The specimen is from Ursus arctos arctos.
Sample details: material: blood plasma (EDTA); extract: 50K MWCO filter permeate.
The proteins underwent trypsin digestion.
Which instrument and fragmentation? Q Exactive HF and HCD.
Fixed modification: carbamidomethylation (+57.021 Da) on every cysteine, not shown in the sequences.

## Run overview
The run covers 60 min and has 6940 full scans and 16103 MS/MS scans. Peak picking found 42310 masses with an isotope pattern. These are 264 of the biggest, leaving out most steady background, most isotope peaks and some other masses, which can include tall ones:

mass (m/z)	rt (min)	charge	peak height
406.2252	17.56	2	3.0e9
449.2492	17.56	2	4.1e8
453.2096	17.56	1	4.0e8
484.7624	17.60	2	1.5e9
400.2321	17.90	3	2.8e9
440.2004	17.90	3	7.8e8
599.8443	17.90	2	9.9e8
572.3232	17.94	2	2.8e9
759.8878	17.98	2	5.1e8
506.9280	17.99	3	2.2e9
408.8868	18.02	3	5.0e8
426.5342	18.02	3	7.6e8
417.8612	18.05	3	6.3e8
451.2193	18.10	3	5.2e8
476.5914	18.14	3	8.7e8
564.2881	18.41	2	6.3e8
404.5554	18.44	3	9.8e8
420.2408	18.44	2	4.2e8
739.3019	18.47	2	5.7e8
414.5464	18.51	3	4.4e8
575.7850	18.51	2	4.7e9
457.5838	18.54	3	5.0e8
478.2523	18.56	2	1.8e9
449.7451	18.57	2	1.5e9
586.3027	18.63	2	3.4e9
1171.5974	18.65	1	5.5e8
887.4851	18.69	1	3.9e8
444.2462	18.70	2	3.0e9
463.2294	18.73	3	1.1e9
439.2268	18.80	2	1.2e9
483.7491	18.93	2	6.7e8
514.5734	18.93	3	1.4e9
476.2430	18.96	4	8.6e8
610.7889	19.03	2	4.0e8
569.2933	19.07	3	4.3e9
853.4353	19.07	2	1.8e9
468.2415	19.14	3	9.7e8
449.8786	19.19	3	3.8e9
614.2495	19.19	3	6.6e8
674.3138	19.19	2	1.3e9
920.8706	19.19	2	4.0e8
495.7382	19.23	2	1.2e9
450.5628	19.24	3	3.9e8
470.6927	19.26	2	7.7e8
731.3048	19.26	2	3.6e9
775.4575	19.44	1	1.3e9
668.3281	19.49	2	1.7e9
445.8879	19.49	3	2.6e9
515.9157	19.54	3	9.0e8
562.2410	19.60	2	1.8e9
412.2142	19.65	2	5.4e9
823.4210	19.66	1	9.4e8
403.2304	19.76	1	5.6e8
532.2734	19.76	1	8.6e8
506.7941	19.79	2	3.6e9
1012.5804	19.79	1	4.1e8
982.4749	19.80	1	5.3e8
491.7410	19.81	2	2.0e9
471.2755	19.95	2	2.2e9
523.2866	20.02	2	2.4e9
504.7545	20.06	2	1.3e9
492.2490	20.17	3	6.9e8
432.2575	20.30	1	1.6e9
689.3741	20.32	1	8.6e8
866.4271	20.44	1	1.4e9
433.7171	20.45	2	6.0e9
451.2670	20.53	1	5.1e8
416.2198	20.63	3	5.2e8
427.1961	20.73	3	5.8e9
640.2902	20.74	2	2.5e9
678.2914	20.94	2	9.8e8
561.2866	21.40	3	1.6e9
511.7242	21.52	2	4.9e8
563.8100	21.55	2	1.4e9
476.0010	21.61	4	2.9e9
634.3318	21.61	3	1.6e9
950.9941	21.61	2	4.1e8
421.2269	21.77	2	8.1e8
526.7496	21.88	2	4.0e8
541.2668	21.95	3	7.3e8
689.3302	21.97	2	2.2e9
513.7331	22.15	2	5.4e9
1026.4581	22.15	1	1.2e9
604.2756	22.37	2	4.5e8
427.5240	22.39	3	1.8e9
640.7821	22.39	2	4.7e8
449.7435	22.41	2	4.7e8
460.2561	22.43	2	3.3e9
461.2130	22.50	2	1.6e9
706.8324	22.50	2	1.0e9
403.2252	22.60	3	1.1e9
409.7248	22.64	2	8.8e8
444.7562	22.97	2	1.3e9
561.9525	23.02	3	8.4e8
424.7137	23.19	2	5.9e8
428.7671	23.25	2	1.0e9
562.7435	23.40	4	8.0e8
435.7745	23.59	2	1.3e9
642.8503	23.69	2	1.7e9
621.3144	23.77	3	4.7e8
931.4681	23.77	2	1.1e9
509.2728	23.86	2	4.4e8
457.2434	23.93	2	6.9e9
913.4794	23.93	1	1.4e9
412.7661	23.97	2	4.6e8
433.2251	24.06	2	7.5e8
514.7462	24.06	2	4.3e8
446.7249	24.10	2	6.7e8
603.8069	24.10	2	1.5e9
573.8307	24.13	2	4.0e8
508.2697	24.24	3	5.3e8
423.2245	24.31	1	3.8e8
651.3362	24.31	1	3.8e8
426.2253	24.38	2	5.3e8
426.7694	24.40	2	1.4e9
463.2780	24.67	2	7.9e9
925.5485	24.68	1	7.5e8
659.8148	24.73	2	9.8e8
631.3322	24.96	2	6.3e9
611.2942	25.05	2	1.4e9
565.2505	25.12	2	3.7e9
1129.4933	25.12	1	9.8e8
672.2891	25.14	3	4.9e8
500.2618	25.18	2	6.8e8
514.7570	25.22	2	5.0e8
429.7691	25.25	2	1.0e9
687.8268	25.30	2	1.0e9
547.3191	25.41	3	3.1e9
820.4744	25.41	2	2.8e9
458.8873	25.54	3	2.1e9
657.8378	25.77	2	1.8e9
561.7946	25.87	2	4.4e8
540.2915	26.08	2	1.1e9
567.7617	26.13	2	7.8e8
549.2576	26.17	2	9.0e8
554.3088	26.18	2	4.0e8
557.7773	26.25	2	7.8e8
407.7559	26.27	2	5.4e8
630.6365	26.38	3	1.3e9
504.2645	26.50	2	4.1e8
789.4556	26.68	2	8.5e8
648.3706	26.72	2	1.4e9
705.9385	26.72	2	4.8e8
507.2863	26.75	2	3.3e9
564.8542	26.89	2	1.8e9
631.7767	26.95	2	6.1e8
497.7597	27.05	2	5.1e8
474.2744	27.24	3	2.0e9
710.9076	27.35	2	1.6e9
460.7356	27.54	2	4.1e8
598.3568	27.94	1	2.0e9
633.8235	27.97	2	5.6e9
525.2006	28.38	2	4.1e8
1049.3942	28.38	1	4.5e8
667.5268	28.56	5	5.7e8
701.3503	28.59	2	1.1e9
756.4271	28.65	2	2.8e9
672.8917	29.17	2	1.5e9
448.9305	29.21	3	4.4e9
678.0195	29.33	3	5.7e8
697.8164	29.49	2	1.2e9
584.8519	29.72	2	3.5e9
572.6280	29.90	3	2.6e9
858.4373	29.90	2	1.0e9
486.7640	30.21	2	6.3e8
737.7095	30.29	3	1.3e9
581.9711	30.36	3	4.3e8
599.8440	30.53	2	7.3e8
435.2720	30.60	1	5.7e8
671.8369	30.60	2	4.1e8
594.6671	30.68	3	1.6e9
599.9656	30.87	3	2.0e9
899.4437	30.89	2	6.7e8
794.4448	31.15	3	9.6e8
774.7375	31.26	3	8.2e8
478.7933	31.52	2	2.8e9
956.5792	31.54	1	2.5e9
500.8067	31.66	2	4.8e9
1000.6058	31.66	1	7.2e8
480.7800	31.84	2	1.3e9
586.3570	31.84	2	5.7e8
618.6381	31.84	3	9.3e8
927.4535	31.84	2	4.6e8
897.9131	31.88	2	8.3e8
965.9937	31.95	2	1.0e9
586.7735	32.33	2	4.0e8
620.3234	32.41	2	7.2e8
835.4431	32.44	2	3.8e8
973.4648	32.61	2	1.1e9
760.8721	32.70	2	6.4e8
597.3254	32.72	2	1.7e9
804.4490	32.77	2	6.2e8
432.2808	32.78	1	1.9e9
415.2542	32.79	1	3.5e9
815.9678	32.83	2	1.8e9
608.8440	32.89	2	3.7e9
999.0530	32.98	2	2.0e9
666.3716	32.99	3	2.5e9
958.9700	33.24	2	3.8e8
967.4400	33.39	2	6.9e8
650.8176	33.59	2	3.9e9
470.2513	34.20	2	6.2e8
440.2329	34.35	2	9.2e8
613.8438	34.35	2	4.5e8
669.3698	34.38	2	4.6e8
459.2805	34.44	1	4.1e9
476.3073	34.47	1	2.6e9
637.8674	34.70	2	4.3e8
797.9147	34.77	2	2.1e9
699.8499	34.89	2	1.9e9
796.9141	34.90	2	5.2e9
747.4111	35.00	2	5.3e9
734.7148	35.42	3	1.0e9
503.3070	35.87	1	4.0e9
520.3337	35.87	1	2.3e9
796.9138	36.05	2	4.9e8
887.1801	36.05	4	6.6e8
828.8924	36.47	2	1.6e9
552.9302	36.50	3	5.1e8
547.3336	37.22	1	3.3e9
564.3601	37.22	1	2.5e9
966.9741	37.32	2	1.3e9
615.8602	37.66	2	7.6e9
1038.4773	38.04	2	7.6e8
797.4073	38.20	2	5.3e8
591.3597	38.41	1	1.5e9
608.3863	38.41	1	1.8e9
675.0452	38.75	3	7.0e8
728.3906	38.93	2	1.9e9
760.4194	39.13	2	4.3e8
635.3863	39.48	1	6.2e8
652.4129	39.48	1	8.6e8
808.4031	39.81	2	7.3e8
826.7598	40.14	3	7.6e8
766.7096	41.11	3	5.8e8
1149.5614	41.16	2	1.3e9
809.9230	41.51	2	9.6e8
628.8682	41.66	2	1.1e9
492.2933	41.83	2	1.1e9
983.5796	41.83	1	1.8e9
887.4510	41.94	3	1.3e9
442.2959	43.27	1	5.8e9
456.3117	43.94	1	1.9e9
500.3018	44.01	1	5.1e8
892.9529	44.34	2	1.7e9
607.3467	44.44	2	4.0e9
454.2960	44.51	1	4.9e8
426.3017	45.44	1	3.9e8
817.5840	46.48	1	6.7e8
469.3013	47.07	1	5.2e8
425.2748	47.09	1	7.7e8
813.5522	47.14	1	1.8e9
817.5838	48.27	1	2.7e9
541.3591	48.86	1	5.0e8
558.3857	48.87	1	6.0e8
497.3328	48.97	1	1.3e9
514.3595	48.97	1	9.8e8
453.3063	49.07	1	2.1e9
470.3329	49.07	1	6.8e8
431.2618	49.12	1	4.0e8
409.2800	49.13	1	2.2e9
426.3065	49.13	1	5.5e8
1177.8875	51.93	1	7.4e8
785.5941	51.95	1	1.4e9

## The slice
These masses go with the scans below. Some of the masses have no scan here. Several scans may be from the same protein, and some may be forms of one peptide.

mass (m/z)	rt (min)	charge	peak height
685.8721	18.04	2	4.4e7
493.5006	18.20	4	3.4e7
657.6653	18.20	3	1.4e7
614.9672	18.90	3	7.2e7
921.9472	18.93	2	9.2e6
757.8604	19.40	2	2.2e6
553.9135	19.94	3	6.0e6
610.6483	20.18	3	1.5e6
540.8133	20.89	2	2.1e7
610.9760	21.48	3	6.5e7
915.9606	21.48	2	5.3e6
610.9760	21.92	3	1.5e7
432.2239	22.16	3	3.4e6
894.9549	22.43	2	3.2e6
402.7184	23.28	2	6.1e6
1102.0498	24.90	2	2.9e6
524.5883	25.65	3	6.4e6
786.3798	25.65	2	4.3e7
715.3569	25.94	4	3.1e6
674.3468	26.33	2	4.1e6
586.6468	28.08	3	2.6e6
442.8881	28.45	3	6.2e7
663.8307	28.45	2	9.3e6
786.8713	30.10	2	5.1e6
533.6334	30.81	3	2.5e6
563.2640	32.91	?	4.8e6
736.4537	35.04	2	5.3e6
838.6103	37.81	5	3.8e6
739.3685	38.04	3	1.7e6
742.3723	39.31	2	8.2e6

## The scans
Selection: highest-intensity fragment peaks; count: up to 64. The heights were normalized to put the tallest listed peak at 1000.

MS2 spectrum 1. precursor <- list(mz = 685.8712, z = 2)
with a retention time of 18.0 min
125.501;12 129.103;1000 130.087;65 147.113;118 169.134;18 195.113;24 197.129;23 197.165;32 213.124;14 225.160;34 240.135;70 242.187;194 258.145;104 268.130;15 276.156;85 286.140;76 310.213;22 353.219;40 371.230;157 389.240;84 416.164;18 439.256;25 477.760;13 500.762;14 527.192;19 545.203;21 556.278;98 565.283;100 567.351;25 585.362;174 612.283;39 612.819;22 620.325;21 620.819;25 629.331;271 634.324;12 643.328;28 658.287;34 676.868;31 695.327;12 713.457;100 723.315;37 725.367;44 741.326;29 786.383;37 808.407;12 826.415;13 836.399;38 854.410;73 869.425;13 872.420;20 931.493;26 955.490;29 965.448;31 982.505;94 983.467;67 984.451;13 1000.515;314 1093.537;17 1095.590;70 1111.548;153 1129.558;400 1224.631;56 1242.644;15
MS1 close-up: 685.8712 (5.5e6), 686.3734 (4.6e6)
Assigned peaks:
y1 +K 147.113
y2 +E 276.156
y3 +L 389.240
b8 982.505
b9 +L 1095.590
b10 +E 1224.631
b10²⁺ 612.819
y1-H2O 129.103
y1-NH3 130.087
y2-H2O 258.145
y3-H2O 371.230
precursor-H2O²⁺ 676.868
Best match: (+26)-HYLDINTVLEK
Probability correct: 0.30

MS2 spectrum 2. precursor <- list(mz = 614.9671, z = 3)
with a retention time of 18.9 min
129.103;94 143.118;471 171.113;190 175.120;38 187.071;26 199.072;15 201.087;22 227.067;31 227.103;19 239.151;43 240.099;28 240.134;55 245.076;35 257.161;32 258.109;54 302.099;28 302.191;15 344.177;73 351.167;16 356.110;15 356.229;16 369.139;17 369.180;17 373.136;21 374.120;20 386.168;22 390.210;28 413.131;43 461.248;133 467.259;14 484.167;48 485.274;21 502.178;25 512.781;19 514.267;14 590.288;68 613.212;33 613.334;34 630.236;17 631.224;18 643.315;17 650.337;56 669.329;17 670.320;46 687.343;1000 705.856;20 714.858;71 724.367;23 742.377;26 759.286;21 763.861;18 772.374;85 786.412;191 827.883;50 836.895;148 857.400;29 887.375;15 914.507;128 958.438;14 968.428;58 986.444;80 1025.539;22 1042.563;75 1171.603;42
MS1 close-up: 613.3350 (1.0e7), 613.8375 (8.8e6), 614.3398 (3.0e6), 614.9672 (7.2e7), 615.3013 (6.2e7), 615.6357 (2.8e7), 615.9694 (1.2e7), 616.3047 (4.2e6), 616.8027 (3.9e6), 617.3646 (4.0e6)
Assigned peaks:
y1 +R 175.120
y3 +TN 390.210
y4 +A 461.248
y5 +E 590.288
y6 +P 687.343
y6²⁺ 344.177
y7 +V 786.412
y8 +K 914.507
y9 +Q 1042.563
y10 +E 1171.603
y12²⁺ +GA 650.337
y13²⁺ +E 714.858
y14²⁺ +D 772.374
y15²⁺ +E 836.895
b2 +AV 171.113
y6-H2O 669.329
y6-NH3 670.320
y9-NH3 1025.539
y9-H2O²⁺ 512.781
y13-H2O²⁺ 705.856
y14-NH3²⁺ 763.861
y15-H2O²⁺ 827.883
a2 143.118
internal EG 187.071
internal AE 201.087
internal ED-H2O 227.067
internal PE 227.103
internal EQ-H2O 240.099
internal ED 245.076
internal QK 257.161
internal EQ 258.109
internal DEG 302.099
internal EDE-H2O 356.110
internal QKV 356.229
internal DEGA 373.136
internal EDE 374.120
internal GAEQ 386.168
internal EQKV 485.274
Best match: AVEDEGAEQKVPEATNR
Probability correct: 0.99

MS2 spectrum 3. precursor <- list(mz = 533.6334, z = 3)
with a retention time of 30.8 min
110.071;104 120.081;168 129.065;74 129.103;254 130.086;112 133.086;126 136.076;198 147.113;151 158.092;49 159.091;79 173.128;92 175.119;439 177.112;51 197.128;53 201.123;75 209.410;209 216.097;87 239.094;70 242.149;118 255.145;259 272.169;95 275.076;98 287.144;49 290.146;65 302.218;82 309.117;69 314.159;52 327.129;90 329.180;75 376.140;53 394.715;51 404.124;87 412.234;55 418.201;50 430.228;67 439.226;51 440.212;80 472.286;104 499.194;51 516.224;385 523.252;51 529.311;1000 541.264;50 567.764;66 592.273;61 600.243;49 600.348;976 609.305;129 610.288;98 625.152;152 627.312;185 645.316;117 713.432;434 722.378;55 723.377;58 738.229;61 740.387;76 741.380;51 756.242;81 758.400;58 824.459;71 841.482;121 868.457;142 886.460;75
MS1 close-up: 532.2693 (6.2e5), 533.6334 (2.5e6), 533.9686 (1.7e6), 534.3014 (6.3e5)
Assigned peaks:
y1 +R 175.119
y2 +P 272.169
y4 +SL 472.286
y5 +G 529.311
y6 +A 600.348
y7 +I 713.432
y8 +Q 841.482
b2 +QS 216.097
b6 645.316
b7 +L 758.400
b8 +Q 886.460
y1-NH3 158.092
y2-NH3 255.145
y8-NH3 824.459
b3-NH3 327.129
b4-H2O 439.226
b4-NH3 440.212
b5-NH3 541.264
b6-H2O 627.312
b7-H2O 740.387
b7-NH3 741.380
b8-H2O 868.457
internal AG 129.065
internal SL-CO 173.128
internal SL 201.123
internal QL 242.149
internal SQL 329.180
internal SQLT 430.228
Best match: QSQLTSLQIAGSLPR
Probability correct: 0.99

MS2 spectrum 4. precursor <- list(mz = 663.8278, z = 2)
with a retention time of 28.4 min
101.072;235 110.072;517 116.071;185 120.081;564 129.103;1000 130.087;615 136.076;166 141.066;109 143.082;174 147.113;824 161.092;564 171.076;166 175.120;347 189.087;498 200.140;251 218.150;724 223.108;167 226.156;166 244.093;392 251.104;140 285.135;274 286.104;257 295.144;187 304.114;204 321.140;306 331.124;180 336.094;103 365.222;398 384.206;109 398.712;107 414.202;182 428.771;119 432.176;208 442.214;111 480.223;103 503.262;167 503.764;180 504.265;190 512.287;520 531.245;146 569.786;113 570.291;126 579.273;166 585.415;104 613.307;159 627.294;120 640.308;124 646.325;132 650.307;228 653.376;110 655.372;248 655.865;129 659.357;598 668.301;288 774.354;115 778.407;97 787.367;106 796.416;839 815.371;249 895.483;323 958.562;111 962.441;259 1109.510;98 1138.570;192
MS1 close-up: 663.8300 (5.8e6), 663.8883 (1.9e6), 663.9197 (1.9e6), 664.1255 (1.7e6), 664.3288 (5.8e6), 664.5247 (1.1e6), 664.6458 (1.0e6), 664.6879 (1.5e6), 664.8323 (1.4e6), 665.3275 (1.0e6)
Assigned peaks:
y1 +K 147.113
y2 +A 218.150
y3 +F 365.222
y4 +F 512.287
y5 +F 659.357
y6 +H 796.416
y6²⁺ 398.712
y7 +V 895.483
y9 +DQ 1138.570
y9²⁺ 569.786
y10²⁺ +S 613.307
b2 +TS 189.087
b3 +D 304.114
b4 +Q 432.176
b5 +V 531.245
b6 +H 668.301
b7 +F 815.371
b8 +F 962.441
b9 +F 1109.510
y1-H2O 129.103
y1-NH3 130.087
y2-H2O 200.140
y8-NH3²⁺ 503.764
b2-H2O 171.076
b3-H2O 286.104
a2 161.092
a6 640.308
internal DQ 244.093
internal HF 285.135
internal FF 295.144
internal SDQ 331.124
internal VHF 384.206
internal FFF 442.214
internal DQVH 480.223
internal HFFF 579.273
imm Q 101.072
imm H 110.072
imm F 120.081
y8-NH3²⁺ M+1 504.265
y9²⁺ M+1 570.291
Best match: TSDQVHFFFAK
Probability correct: 0.99

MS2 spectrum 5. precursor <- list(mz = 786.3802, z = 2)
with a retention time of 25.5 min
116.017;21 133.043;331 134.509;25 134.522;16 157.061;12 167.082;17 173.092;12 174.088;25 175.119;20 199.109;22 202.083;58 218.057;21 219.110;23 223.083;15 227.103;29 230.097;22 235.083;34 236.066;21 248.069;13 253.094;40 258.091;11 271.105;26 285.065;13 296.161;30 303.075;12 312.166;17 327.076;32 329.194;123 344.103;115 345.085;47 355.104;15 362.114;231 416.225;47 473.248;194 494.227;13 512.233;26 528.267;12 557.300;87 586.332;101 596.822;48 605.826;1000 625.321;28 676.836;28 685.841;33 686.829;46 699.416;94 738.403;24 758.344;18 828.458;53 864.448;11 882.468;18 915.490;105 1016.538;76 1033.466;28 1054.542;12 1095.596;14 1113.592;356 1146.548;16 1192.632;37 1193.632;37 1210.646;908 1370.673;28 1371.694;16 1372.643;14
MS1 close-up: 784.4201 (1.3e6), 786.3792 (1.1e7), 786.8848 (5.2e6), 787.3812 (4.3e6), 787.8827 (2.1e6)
Assigned peaks:
y1 +R 175.119
y3 +PG 329.194
y4 +S 416.225
y5 +G 473.248
y6 +L 586.332
y7 +L 699.416
y8 +E 828.458
y9 +S 915.490
y10 +T 1016.538
y11 +P 1113.592
y11²⁺ 557.300
y12 +P 1210.646
y12²⁺ 605.826
y13 +C 1370.673
y13²⁺ 685.841
b2 +NS 202.083
b3 +C 362.114
y3-NH3 312.166
y12-H2O 1192.632
y12-H2O²⁺ 596.822
y13-H2O²⁺ 676.836
b3-H2O 344.103
b3-NH3 345.085
a2 174.088
internal PT 199.109
internal CP-CO 230.097
internal SC 248.069
internal CP 258.091
internal PPT 296.161
internal PPTSE 512.233
internal PTSEL 528.267
internal PPTSEL 625.321
imm C(cam) 133.043
y12-H2O M+1 1193.632
Best match: NSCPPTSELLGSPGR
Probability correct: 0.99

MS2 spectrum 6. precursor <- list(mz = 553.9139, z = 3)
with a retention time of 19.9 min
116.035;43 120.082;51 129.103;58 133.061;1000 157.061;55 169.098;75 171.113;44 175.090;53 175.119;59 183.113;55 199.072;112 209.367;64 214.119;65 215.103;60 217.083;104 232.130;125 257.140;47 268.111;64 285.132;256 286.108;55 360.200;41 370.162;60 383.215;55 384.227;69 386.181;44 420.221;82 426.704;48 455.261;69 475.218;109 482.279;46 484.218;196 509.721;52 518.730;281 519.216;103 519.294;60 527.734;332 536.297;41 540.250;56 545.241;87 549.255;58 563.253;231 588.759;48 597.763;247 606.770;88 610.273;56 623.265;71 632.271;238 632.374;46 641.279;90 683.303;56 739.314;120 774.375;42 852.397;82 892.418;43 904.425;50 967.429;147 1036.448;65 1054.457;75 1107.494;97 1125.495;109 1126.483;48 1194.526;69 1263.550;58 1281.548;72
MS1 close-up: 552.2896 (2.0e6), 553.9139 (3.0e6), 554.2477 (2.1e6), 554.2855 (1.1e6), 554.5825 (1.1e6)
Assigned peaks:
y1 +N 133.061
y2 +V 232.130
b2 +FH 285.132
b3 +T 386.181
b5 +SH 610.273
b6 +E 739.314
b6²⁺ 370.162
b7 +L 852.397
b7²⁺ 426.704
b8 +D 967.429
b8²⁺ 484.218
b9 +S 1054.457
b9²⁺ 527.734
b10 +A 1125.495
b10²⁺ 563.253
b11²⁺ +S 606.770
y1-NH3 116.035
y2-H2O 214.119
y2-NH3 215.103
b8-H2O²⁺ 475.218
b9-H2O 1036.448
b9-H2O²⁺ 518.730
b10-H2O 1107.494
b11-H2O 1194.526
b11-H2O²⁺ 597.763
b12-H2O 1281.548
b12-H2O²⁺ 641.279
a2 257.140
internal SE-H2O 199.072
internal SE 217.083
imm F 120.082
Best match: FHTSHELDSASSEVN
Probability correct: 0.99

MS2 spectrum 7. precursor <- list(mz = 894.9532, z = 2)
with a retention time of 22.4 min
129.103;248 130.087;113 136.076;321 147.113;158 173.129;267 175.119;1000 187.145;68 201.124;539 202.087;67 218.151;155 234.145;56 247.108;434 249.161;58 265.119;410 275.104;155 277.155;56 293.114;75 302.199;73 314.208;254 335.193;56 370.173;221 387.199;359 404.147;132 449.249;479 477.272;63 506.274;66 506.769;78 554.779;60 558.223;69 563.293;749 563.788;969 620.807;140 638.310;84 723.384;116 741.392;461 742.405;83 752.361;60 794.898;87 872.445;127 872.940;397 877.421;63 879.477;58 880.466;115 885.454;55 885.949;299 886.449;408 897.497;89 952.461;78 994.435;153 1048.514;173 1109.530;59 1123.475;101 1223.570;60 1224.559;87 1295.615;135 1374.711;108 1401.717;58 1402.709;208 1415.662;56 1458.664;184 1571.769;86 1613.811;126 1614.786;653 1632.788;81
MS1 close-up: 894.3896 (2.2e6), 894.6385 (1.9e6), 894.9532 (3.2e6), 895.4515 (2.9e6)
Assigned peaks: no assignments
Best match: not identified

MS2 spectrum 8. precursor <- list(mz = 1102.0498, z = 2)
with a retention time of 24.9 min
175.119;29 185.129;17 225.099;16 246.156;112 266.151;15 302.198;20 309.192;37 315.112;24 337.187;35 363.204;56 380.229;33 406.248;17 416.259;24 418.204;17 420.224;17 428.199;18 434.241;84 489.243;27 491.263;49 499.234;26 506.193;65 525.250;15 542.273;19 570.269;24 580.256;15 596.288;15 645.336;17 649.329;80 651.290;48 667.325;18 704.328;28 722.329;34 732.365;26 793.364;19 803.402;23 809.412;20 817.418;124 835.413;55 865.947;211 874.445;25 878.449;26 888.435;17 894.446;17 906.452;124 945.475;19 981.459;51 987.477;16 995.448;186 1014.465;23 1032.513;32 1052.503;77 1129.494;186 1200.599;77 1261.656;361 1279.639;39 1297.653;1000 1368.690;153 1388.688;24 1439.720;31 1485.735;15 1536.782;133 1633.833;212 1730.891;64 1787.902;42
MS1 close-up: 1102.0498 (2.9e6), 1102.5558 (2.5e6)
Assigned peaks:
y1 +R 175.119
y2 +A 246.156
y4 +GD 418.204
y5 +A 489.243
y7 +GV 645.336
y8 +S 732.365
y9 +A 803.402
y10 +A 874.445
y11 +A 945.475
y12 +S 1032.513
y14 +PA 1200.599
y15 +P 1297.653
y15²⁺ 649.329
y16 +A 1368.690
y17 +A 1439.720
y18 +P 1536.782
y19 +P 1633.833
y19²⁺ 817.418
y20 +P 1730.891
y20²⁺ 865.947
y21 +G 1787.902
b2 +LA 185.129
b6 570.269
b7 +P 667.325
b9 +PA 835.413
b10 +A 906.452
y15-H2O 1279.639
b10-H2O 888.435
a6 542.273
internal PPA 266.151
internal CGP 315.112
internal PPAA 337.187
internal PPPA 363.204
internal PPPAA 434.241
Best match: LAACGPPPAAPPASAAASGVAGDAR
Probability correct: 0.99

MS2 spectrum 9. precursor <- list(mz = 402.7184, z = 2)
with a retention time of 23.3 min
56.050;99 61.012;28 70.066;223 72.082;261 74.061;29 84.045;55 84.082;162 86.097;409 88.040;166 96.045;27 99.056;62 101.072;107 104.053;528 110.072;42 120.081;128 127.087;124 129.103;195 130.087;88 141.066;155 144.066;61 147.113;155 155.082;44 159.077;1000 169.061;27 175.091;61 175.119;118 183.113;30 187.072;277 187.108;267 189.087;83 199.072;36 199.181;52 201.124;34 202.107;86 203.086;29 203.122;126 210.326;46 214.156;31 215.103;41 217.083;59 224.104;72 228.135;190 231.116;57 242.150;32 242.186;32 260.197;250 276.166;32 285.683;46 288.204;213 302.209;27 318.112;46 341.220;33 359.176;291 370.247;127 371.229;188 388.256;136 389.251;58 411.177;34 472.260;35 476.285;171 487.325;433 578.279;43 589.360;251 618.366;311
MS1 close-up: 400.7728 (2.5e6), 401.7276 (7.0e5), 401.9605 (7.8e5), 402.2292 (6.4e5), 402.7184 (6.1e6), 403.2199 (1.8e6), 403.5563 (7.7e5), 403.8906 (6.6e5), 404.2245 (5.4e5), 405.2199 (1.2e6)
Assigned peaks:
y1 +K 147.113
y2 +L 260.197
y3 +Q 388.256
y4 +V 487.325
y5 +M 618.366
b2 +DA 187.072
b3 +M 318.112
y1-H2O 129.103
y1-NH3 130.087
y2-H2O 242.186
y3-H2O 370.247
y3-NH3 371.229
b2-H2O 169.061
a1 88.040
a2 159.077
internal AM-CO 175.091
internal AM 203.086
internal MV-CO 203.122
internal QL-CO 214.156
internal VQ 228.135
internal MV 231.116
internal QL 242.150
internal VQL 341.220
internal MVQ 359.176
internal MVQL 472.260
imm V 72.082
imm Q-NH3 84.045
imm K-NH3 84.082
imm L/I 86.097
imm Q 101.072
imm M 104.053
Best match: DAMVQLK
Probability correct: 0.99

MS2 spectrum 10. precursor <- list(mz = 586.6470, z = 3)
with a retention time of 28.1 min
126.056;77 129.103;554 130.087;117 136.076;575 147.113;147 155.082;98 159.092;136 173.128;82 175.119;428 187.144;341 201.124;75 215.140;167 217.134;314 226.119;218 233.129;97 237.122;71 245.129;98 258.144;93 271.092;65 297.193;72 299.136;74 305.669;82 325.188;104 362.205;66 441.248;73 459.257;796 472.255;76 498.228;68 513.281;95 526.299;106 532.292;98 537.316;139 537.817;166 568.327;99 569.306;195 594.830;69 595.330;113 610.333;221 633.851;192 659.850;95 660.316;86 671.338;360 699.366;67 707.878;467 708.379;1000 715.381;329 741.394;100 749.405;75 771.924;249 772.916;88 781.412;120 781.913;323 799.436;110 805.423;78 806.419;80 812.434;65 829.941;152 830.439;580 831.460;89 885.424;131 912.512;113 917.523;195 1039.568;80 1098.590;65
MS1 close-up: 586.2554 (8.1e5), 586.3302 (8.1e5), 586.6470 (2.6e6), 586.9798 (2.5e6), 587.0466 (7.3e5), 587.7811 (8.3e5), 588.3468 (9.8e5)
Assigned peaks:
y1 +K 147.113
y3 +SQ 362.205
y4 +P 459.257
y6 +PD 671.338
y7 +K 799.436
y8 +L 912.512
y9 +W 1098.590
y14²⁺ 749.405
y15³⁺ +P 532.292
b15²⁺ 806.419
y1-H2O 129.103
y1-NH3 130.087
y2-NH3 258.144
y4-H2O 441.248
y7-H2O 781.412
a2 233.129
internal PGA 226.119
internal PGAV 325.188
internal ATWL 472.255
imm Y 136.076
imm W 159.092
Best match: YPGAVATWLKPDPSQK
Probability correct: 0.99

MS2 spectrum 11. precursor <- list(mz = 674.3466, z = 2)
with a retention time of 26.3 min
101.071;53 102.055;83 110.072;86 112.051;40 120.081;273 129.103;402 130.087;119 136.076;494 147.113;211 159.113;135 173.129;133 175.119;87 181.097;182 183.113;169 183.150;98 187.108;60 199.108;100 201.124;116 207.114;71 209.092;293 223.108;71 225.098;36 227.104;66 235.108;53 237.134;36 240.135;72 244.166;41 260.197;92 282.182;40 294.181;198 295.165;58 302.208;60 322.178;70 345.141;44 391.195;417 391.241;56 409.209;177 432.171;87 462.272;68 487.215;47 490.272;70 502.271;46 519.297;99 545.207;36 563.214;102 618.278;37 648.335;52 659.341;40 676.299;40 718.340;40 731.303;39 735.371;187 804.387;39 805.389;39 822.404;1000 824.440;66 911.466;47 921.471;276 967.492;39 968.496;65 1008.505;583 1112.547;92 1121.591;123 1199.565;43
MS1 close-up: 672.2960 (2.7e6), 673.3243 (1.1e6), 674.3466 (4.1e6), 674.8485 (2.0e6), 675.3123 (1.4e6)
Assigned peaks:
y1 +K 147.113
y2 +L 260.197
y3 +M 391.241
y4 +Q 519.297
y5 +E 648.335
y6 +S 735.371
y7 +S 822.404
y8 +V 921.471
y9 +S 1008.505
y10 +I 1121.591
b2 +EP 227.104
y1-H2O 129.103
y1-NH3 130.087
y4-NH3 502.271
y6-NH3 718.340
y7-H2O 804.387
b2-H2O 209.092
b3-H2O 322.178
b4-H2O 409.209
a1 102.055
a2 199.108
internal SV-CO 159.113
internal IS-CO 173.129
internal IS-H2O 183.113
internal SV 187.108
internal IS 201.124
internal SEQ 345.141
internal SSEQ 432.171
imm Q 101.071
y7-H2O M+1 805.389
Best match: EPISVSSEQMLK
Probability correct: 0.99

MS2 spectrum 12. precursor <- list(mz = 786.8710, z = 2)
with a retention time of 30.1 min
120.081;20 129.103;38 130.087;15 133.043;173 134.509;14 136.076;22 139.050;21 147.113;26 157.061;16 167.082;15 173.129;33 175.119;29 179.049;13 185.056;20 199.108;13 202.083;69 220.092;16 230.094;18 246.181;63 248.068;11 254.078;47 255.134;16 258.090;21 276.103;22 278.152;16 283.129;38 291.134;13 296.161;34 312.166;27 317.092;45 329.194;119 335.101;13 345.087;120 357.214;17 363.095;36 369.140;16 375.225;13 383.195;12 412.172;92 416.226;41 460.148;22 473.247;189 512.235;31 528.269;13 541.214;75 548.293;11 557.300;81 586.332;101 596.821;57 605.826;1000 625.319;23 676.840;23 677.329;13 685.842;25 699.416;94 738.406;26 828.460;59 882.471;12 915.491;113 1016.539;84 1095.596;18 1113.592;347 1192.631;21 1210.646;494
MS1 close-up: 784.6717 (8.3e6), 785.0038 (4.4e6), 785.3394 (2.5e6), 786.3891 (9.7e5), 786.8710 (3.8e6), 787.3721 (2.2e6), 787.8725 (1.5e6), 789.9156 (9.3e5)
Relative to scan 5, this peptide measures about 0.98 Da heavier. Shared peaks include scan 5's y8, y9, y10, y11, y11²⁺, y12, y12²⁺ and y13²⁺. Moved by the same mass: that scan's b3 to 363.095.
Assigned peaks:
y1 +R 175.119
y3 +PG 329.194
y4 +S 416.226
y5 +G 473.247
y6 +L 586.332
y7 +L 699.416
y8 +E 828.460
y9 +S 915.491
y10 +T 1016.539
y11 +P 1113.592
y11²⁺ 557.300
y12 +P 1210.646
y12²⁺ 605.826
y13²⁺ +C 685.842
b3 +N(deam)SC 363.095
b4 +P 460.148
y3-NH3 312.166
y11-H2O²⁺ 548.293
y12-H2O 1192.631
y12-H2O²⁺ 596.821
y13-H2O²⁺ 676.840
y13-NH3²⁺ 677.329
b2-H2O 185.056
b3-H2O 345.087
a3 335.101
internal PT 199.108
internal SC 248.068
internal CP 258.090
internal PPT-H2O 278.152
internal PPT 296.161
internal PPTS 383.195
internal PPTSE 512.235
internal PTSEL 528.269
internal PPTSEL 625.319
imm C(cam) 133.043
Best match: N(deam)SCPPTSELLGSPGR
Probability correct: 0.98

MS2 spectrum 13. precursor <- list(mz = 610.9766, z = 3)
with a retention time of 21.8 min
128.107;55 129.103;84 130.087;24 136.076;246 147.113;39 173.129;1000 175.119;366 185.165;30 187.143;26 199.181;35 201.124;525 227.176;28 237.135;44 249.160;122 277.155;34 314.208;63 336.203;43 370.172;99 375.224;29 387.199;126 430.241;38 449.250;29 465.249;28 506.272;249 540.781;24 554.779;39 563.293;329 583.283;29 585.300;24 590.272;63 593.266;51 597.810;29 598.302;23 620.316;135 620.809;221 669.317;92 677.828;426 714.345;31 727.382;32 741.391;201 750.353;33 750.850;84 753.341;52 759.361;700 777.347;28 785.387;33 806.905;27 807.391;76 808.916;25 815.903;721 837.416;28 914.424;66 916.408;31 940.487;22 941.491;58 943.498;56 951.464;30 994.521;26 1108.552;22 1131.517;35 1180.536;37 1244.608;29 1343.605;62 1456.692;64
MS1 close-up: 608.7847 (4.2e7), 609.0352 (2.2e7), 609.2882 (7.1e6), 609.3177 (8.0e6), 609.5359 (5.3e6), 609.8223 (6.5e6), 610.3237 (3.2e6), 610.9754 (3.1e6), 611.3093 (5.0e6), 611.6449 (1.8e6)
Assigned peaks:
y1 +R 175.119
y3 +PD 387.199
y7 741.391
y8²⁺ +R 449.250
y9²⁺ +N 506.272
y10²⁺ +N 563.293
y11²⁺ +N 620.316
y12²⁺ +N(deam) 677.828
y13²⁺ +Y 759.361
y14²⁺ +I 815.903
b2 +TV 201.124
b3 +I 314.208
y3-NH3 370.172
y10-NH3 1108.552
y10-NH3²⁺ 554.779
y12-NH3²⁺ 669.317
y13-H2O²⁺ 750.353
y13-NH3²⁺ 750.850
y14-H2O²⁺ 806.905
y14-NH3²⁺ 807.391
b13-NH3²⁺ 714.345
a2 173.129
internal IY-CO 249.160
internal IY 277.155
imm Y 136.076
Best match: TVIYN(deam)NNNRPSGIPDR
Probability correct: 0.50
Other contenders: TVIYNN(deam)NNRPSGIPDR - 0.45
Localization is not certain.

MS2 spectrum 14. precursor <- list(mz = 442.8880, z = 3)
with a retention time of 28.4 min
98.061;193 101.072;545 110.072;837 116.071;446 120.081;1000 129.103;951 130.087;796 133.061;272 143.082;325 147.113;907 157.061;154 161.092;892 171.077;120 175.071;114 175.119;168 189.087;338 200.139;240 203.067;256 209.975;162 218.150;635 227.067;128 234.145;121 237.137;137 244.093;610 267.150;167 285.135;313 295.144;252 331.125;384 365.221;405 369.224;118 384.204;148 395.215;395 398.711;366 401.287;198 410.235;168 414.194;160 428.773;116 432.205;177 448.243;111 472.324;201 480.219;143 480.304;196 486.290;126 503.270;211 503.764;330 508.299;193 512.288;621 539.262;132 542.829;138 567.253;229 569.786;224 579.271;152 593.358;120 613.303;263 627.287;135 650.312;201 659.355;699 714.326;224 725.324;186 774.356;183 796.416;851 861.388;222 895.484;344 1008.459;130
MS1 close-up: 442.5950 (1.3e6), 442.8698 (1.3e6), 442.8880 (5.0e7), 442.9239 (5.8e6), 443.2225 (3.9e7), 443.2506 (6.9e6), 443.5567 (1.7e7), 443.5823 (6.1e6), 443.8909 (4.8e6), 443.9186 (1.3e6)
The same neutral mass as scan 4, at another charge and at about the same time. Recurring here: that scan's y3, y4, y5, y6, y6²⁺, y7, y9²⁺ and y10²⁺.
Assigned peaks:
y1 +K 147.113
y2 +A 218.150
y3 +F 365.221
y4 +F 512.288
y5 +F 659.355
y6 +H 796.416
y6²⁺ 398.711
y7 +V 895.484
y7²⁺ 448.243
y9²⁺ +DQ 569.786
y10²⁺ +S 613.303
b2 +TS 189.087
y1-H2O 129.103
y1-NH3 130.087
y2-H2O 200.139
y8-NH3²⁺ 503.764
b2-H2O 171.077
a2 161.092
internal SD-CO 175.071
internal SD 203.067
internal VH 237.137
internal DQ 244.093
internal FF-CO 267.150
internal HF 285.135
internal FF 295.144
internal SDQ 331.125
internal VHF 384.204
internal HFF 432.205
internal DQVH 480.219
internal HFFF 579.271
imm Q 101.072
imm H 110.072
imm F 120.081
Best match: TSDQVHFFFAK
Probability correct: 0.99

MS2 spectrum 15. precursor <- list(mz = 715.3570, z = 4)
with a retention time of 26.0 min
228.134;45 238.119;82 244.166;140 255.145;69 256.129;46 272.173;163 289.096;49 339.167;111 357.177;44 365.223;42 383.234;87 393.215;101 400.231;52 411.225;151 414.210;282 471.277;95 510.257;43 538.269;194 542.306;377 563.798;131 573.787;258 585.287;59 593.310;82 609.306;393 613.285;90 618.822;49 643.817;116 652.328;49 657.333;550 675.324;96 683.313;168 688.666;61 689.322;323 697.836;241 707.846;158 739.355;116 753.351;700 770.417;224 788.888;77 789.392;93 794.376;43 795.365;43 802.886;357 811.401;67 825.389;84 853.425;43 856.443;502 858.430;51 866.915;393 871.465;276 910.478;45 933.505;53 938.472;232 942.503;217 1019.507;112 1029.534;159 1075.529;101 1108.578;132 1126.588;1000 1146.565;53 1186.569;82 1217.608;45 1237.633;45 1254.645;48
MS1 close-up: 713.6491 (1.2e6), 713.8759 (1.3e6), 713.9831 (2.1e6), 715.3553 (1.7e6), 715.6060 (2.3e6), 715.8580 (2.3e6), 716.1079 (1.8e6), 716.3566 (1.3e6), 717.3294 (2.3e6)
Assigned peaks:
y2 +PR 272.173
y3 +Q 400.231
y5 +AA 542.306
y6 +D 657.333
y7 +L 770.417
y8 +T 871.465
y9 +A 942.503
y10 +S 1029.534
y11 +P 1126.588
y11²⁺ 563.798
y12 +Q 1254.645
b4 414.210
b7 +GPD 683.313
b9 +AA 825.389
b10 +L 938.472
b11 +H 1075.529
b11²⁺ 538.269
b12 +A 1146.565
b12²⁺ 573.787
b13 +A 1217.608
b13²⁺ 609.306
b14²⁺ +C 689.322
b15²⁺ +Q 753.351
b16²⁺ +V 802.886
b17²⁺ +Q 866.915
y2-NH3 255.145
y11-H2O 1108.578
y12-H2O²⁺ 618.822
b16-NH3²⁺ 794.376
a10 910.478
internal QV 228.134
internal PSA-H2O 238.119
internal PSA 256.129
internal CQ 289.096
internal PSAT 357.177
internal PSATLD 585.287
Best match: RAADGPDAALHAACQVQPSATLDAAQPR
Probability correct: 0.99

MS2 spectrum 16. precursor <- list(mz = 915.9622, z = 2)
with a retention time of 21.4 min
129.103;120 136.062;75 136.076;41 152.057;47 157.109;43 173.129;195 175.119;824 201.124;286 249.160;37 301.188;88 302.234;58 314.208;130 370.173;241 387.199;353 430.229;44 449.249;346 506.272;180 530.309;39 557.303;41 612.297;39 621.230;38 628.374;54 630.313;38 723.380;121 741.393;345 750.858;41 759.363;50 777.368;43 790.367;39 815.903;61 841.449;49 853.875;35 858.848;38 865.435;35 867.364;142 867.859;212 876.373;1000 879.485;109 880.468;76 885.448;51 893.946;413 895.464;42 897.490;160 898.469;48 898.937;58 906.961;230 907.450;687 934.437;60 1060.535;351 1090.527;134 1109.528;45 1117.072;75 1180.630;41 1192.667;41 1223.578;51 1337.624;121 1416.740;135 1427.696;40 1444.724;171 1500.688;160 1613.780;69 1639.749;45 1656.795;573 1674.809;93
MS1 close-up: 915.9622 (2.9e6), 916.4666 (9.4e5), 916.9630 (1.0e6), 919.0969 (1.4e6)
Assigned peaks:
y1 +R 175.119
y3 +PD 387.199
y5 +GI 557.303
y7 +PS 741.393
y8 +R 897.490
y8²⁺ 449.249
y13²⁺ 759.363
y14²⁺ +I 815.903
y15²⁺ +V 865.435
b2 +TV 201.124
b3 +I 314.208
b8 934.437
b9 +R 1090.527
b13 1444.724
b15 +PD 1656.795
y1-H2O 157.109
y3-NH3 370.173
y7-H2O 723.380
y8-H2O 879.485
y8-NH3 880.468
y10-NH3 1109.528
y11-NH3 1223.578
y11-NH3²⁺ 612.297
y12-NH3 1337.624
y13-NH3 1500.688
y14-NH3 1613.780
b13-NH3 1427.696
a2 173.129
precursor-H2O²⁺ 906.961
precursor-NH3²⁺ 907.450
imm Y 136.076
Best match: TVIYNNNN(deam)RPSGIPDR
Probability correct: 0.98

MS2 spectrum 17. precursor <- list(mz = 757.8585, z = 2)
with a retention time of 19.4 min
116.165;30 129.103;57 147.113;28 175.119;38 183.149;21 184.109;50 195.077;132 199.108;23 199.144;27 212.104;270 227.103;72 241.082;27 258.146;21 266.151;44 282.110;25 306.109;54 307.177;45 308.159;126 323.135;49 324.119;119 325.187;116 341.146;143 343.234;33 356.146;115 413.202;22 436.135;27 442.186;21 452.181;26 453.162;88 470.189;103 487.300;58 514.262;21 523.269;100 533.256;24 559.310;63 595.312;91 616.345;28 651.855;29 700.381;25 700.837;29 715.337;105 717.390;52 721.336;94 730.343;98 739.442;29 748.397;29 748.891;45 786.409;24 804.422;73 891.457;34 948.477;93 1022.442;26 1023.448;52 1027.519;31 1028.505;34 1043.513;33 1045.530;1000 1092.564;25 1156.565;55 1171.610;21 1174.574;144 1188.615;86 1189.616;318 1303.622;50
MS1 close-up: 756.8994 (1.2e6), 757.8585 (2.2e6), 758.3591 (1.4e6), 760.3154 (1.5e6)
Assigned peaks:
y1 +R 175.119
y4 +AQI 487.300
y5 +E 616.345
y6 +T 717.390
y7 +S 804.422
y8 +S 891.457
y9 +G 948.477
y10 +P 1045.530
y10²⁺ 523.269
y11 +E 1174.574
y12 +E 1303.622
y13²⁺ +P 700.837
b2 +NP 212.104
b3 +E 341.146
b4 +E 470.189
y7-H2O 786.409
y10-H2O 1027.519
y10-NH3 1028.505
y10-H2O²⁺ 514.262
y11-H2O 1156.565
b2-NH3 195.077
b3-H2O 323.135
b3-NH3 324.119
b4-H2O 452.181
b4-NH3 453.162
a2 184.109
internal PE-CO 199.108
internal PE 227.103
internal PEE 356.146
Best match: NPEEPGSSTEAQIR
Probability correct: 0.99

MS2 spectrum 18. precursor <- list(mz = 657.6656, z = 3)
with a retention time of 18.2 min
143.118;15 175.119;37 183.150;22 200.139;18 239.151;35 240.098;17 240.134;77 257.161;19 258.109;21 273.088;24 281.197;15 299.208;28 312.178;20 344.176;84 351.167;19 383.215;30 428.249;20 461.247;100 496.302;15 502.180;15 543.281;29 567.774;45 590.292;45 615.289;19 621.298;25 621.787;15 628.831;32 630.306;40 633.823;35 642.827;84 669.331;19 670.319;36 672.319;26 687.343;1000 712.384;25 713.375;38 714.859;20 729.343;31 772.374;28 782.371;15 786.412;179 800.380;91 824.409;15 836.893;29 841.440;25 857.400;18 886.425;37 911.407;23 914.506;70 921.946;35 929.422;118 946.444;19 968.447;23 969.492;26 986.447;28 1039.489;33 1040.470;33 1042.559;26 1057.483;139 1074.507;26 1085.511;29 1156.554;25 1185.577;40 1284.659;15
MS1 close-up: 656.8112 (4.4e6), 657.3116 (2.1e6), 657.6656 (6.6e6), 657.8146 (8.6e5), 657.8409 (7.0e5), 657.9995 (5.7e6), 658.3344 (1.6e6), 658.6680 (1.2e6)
Relative to scan 2, the neutral mass is about 128.10 Da heavier. Recurring here: that scan's y6, y6²⁺, y7, y8, y9, y13²⁺, y14²⁺ and y15²⁺. Shifted by that mass: scan 2's b2 to 299.208 (b3 here).
Assigned peaks:
y1 +R 175.119
y4 +ATN 461.247
y5 +E 590.292
y6 +P 687.343
y6²⁺ 344.176
y7 +V 786.412
y8 +K 914.506
y9 +Q 1042.559
y13²⁺ 714.859
y14²⁺ +D 772.374
y15²⁺ +E 836.893
y16²⁺ +V 886.425
y17²⁺ +A 921.946
b2 +KA 200.139
b3 +V 299.208
b4 +E 428.249
b5 +D 543.281
b6 +E 672.319
b7 +G 729.343
b8 +A 800.380
b9 +E 929.422
b10 +Q 1057.483
b11 +K 1185.577
b12²⁺ +V 642.827
y6-H2O 669.331
y6-NH3 670.319
b3-H2O 281.197
b8-H2O 782.371
b9-H2O 911.407
b12-H2O²⁺ 633.823
internal EQ-H2O 240.098
internal QK 257.161
internal EQ 258.109
Best match: KAVEDEGAEQKVPEATNR
Probability correct: 0.99

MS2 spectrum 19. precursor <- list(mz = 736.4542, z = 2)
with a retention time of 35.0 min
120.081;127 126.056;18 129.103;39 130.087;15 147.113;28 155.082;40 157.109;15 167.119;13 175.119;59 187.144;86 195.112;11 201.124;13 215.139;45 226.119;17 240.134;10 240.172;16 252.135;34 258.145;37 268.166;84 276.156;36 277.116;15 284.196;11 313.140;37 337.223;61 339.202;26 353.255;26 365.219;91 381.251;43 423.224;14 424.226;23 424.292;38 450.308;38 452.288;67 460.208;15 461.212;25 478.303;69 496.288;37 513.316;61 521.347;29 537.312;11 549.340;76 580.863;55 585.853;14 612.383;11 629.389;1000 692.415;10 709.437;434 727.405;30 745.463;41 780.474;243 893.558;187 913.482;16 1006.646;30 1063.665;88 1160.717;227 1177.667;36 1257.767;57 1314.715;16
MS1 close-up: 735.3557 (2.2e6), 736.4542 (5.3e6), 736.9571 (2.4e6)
Assigned peaks:
y1 +R 175.119
y4 +PQL 513.316
y5 +V 612.383
y6 +P 709.437
y7 +A 780.474
y8 +L 893.558
y9 +L 1006.646
y10 +G 1063.665
y11 +P 1160.717
y11²⁺ 580.863
y12 +P 1257.767
y12²⁺ 629.389
b2 +TL 215.139
y1-H2O 157.109
y4-NH3 496.288
y6-NH3 692.415
b8-H2O 745.463
a2 187.144
a3 284.196
internal PG 155.082
internal PP-CO 167.119
internal PP 195.112
internal PQ 226.119
internal PPG 252.135
internal PGL 268.166
internal PQL 339.202
internal LPPG 365.219
internal PGLL 381.251
internal PGLLA 452.288
internal PPGLL 478.303
internal PPGLLA 549.340
Best match: TLPPGLLAPVPQLR
Probability correct: 0.99

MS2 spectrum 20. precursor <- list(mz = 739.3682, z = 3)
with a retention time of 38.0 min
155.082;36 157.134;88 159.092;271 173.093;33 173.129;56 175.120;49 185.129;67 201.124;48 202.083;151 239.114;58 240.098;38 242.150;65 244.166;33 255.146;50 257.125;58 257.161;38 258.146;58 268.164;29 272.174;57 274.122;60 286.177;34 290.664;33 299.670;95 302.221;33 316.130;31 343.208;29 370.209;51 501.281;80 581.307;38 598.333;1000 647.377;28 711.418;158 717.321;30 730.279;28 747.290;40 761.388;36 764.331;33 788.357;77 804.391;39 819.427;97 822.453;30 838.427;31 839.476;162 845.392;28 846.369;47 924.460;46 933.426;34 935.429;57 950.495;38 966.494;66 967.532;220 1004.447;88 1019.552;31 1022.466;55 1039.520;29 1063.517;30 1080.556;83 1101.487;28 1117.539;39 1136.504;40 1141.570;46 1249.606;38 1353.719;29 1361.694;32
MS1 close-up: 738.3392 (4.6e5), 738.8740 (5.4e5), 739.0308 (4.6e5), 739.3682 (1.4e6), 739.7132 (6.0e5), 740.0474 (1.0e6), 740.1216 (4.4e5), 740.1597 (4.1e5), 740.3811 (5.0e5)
Assigned peaks:
y1 +R 175.120
y2 +P 272.174
y3 +A 343.208
y5 +GT 501.281
y6 +P 598.333
y6²⁺ 299.670
y7 +L 711.418
y8 +Q 839.476
y9 +Q 967.532
y12 +SWI 1353.719
b2 +SN 202.083
b7 764.331
b10 +VSW 1136.504
b11 +I 1249.606
y2-NH3 255.146
y6-NH3 581.307
y6-H2O²⁺ 290.664
y8-NH3 822.453
y9-NH3 950.495
b7-NH3 747.290
b8-H2O 845.392
b8-NH3 846.369
internal PG 155.082
internal TA 173.093
internal IQ 242.150
internal QQ 257.125
internal LPG 268.164
internal SW 274.122
internal IQQ 370.209
imm W 159.092
Best match: SNIGDNYVSWIQQLPGTAPR
Probability correct: 0.90

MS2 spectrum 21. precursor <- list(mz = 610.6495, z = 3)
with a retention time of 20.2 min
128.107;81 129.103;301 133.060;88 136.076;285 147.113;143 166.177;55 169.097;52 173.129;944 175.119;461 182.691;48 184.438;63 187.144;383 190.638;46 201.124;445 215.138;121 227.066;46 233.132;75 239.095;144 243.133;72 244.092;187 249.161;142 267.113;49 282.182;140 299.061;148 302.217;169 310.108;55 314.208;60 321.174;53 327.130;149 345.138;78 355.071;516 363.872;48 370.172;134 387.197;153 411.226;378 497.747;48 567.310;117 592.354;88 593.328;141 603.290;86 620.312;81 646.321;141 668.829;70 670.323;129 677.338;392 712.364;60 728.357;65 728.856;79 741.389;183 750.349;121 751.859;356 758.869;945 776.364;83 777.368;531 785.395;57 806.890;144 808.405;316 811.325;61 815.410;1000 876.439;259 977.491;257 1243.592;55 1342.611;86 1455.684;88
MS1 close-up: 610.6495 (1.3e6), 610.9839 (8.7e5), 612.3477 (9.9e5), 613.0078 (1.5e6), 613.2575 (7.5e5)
Compared with scan 16, this peptide measures about 0.98 Da lighter. Recurring here: that scan's b2, b3, y1, y3 and y7. Shifted by that mass, divided by the ion's charge: scan 16's y13²⁺ to 758.869, y14²⁺ to 815.410.
Assigned peaks:
y1 +R 175.119
y3 +PD 387.197
y7 741.389
y11²⁺ 620.312
y12²⁺ +N 677.338
y13²⁺ +Y 758.869
y14²⁺ +I 815.410
b2 +TV 201.124
b3 +I 314.208
y3-NH3 370.172
y12-NH3²⁺ 668.829
y13-NH3²⁺ 750.349
y14-NH3²⁺ 806.890
a2 173.129
imm Y 136.076
Best match: TVIYNNNNRPSGIPDR
Probability correct: 0.90

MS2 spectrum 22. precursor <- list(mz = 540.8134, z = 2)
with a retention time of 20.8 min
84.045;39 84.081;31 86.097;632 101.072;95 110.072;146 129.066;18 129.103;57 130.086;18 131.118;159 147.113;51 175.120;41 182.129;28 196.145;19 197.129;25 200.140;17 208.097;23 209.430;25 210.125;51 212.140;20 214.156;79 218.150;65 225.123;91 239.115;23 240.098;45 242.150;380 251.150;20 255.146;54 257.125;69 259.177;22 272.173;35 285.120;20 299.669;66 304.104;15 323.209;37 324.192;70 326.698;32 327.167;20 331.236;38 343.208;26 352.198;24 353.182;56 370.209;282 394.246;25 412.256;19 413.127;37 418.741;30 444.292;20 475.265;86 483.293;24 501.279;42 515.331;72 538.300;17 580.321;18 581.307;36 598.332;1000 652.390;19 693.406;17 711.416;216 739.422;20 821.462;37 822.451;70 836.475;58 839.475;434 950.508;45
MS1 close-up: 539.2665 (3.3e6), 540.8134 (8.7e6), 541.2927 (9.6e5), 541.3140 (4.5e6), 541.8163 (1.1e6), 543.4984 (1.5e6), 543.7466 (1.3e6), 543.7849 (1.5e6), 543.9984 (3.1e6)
Compared with scan 20, the neutral mass is about 1135.47 Da lighter. Shared peaks include scan 20's y1, y2, y3, y5, y6, y6²⁺, y7 and y8.
Assigned peaks:
y1 +R 175.120
y2 +P 272.173
y3 +A 343.208
y5 +GT 501.279
y6 +P 598.332
y6²⁺ 299.669
y7 +L 711.416
y8 +Q 839.475
b2 +IQ 242.150
b3 +Q 370.209
b4 +L 483.293
y2-NH3 255.146
y6-H2O 580.321
y6-NH3 581.307
y7-H2O 693.406
y8-H2O 821.462
y8-NH3 822.451
y9-NH3 950.508
y9-H2O²⁺ 475.265
b2-NH3 225.123
b3-H2O 352.198
b3-NH3 353.182
a2 214.156
internal QQ 257.125
internal PGTA 327.167
imm Q-NH3 84.045
imm L/I 86.097
imm Q 101.072
Best match: IQQLPGTAPR
Probability correct: 0.99

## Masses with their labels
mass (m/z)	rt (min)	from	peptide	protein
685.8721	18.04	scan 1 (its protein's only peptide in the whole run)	(+26)-HYLDINTVLEK (only a guess)	RNF213, if the peptide is right (rests on one peptide)
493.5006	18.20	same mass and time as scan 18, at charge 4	KAVEDEGAEQKVPEATNR	SERPINC1
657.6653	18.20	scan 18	KAVEDEGAEQKVPEATNR	SERPINC1
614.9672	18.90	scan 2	AVEDEGAEQKVPEATNR	SERPINC1
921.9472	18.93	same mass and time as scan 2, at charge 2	AVEDEGAEQKVPEATNR	SERPINC1
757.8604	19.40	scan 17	NPEEPGSSTEAQIR	SOD3
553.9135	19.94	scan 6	FHTSHELDSASSEVN	SPP1
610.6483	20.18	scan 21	TVIYNNNNRPSGIPDR	Ig-like domain-containing protein (A0A452TR36)
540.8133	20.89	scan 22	IQQLPGTAPR	Ig-like domain-containing protein (A0A452TR36)
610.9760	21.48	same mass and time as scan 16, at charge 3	TVIYNNNN(deam)RPSGIPDR	Ig-like domain-containing protein (A0A452TR36)
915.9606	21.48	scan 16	TVIYNNNN(deam)RPSGIPDR	Ig-like domain-containing protein (A0A452TR36)
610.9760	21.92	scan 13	TVIYN(deam)NNNRPSGIPDR (site uncertain)	Ig-like domain-containing protein (A0A452TR36)
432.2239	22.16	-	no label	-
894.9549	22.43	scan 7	no label	-
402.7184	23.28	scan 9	DAMVQLK	SCGB1A1
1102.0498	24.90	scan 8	LAACGPPPAAPPASAAASGVAGDAR	IGFBP2
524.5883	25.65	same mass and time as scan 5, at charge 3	NSCPPTSELLGSPGR	GPX3
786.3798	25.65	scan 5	NSCPPTSELLGSPGR	GPX3
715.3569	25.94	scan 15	RAADGPDAALHAACQVQPSATLDAAQPR	SOD3
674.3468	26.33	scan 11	EPISVSSEQMLK	CA2
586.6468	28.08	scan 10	YPGAVATWLKPDPSQK	SPP1
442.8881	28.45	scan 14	TSDQVHFFFAK	SERPINC1
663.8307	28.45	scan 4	TSDQVHFFFAK	SERPINC1
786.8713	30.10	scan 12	N(deam)SCPPTSELLGSPGR	GPX3
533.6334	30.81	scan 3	QSQLTSLQIAGSLPR	LRRCT domain-containing protein (A0A452QF24)
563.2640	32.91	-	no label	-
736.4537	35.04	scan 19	TLPPGLLAPVPQLR	LRRCT domain-containing protein (A0A452QF24)
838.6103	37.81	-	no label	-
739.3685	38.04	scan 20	SNIGDNYVSWIQQLPGTAPR	Ig-like domain-containing protein (A0A452TR36)
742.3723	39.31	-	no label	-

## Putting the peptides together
- Scans 2, 4, 14 and 18: 3 peptides of Antithrombin-III (SERPINC1, A0A452RZB4, Ursus americanus). These scans cover residues 62-79 and 148-158 of its 465 residues.
- Scans 3 and 19: 2 peptides of LRRCT domain-containing protein (A0A452QF24, Ursus americanus). These scans cover residues 80-94 and 154-167 of its 390 residues.
- Scans 6 and 10: 2 peptides of Secreted phosphoprotein 1 (SPP1, A0A452SB87, Ursus americanus). These scans cover residues 36-51 and 284-298 of its 298 residues.
- Scans 13, 16, 20, 21 and 22: 3 peptides of Ig-like domain-containing protein (A0A452TR36, Ursus maritimus). These scans cover residues 27-62 of its 104 residues.
- Scans 15 and 17: 2 peptides of Superoxide dismutase [Cu-Zn] (SOD3, A0A8M1FKS7, Ursus maritimus). These scans cover residues 25-38 and 55-82 of its 245 residues.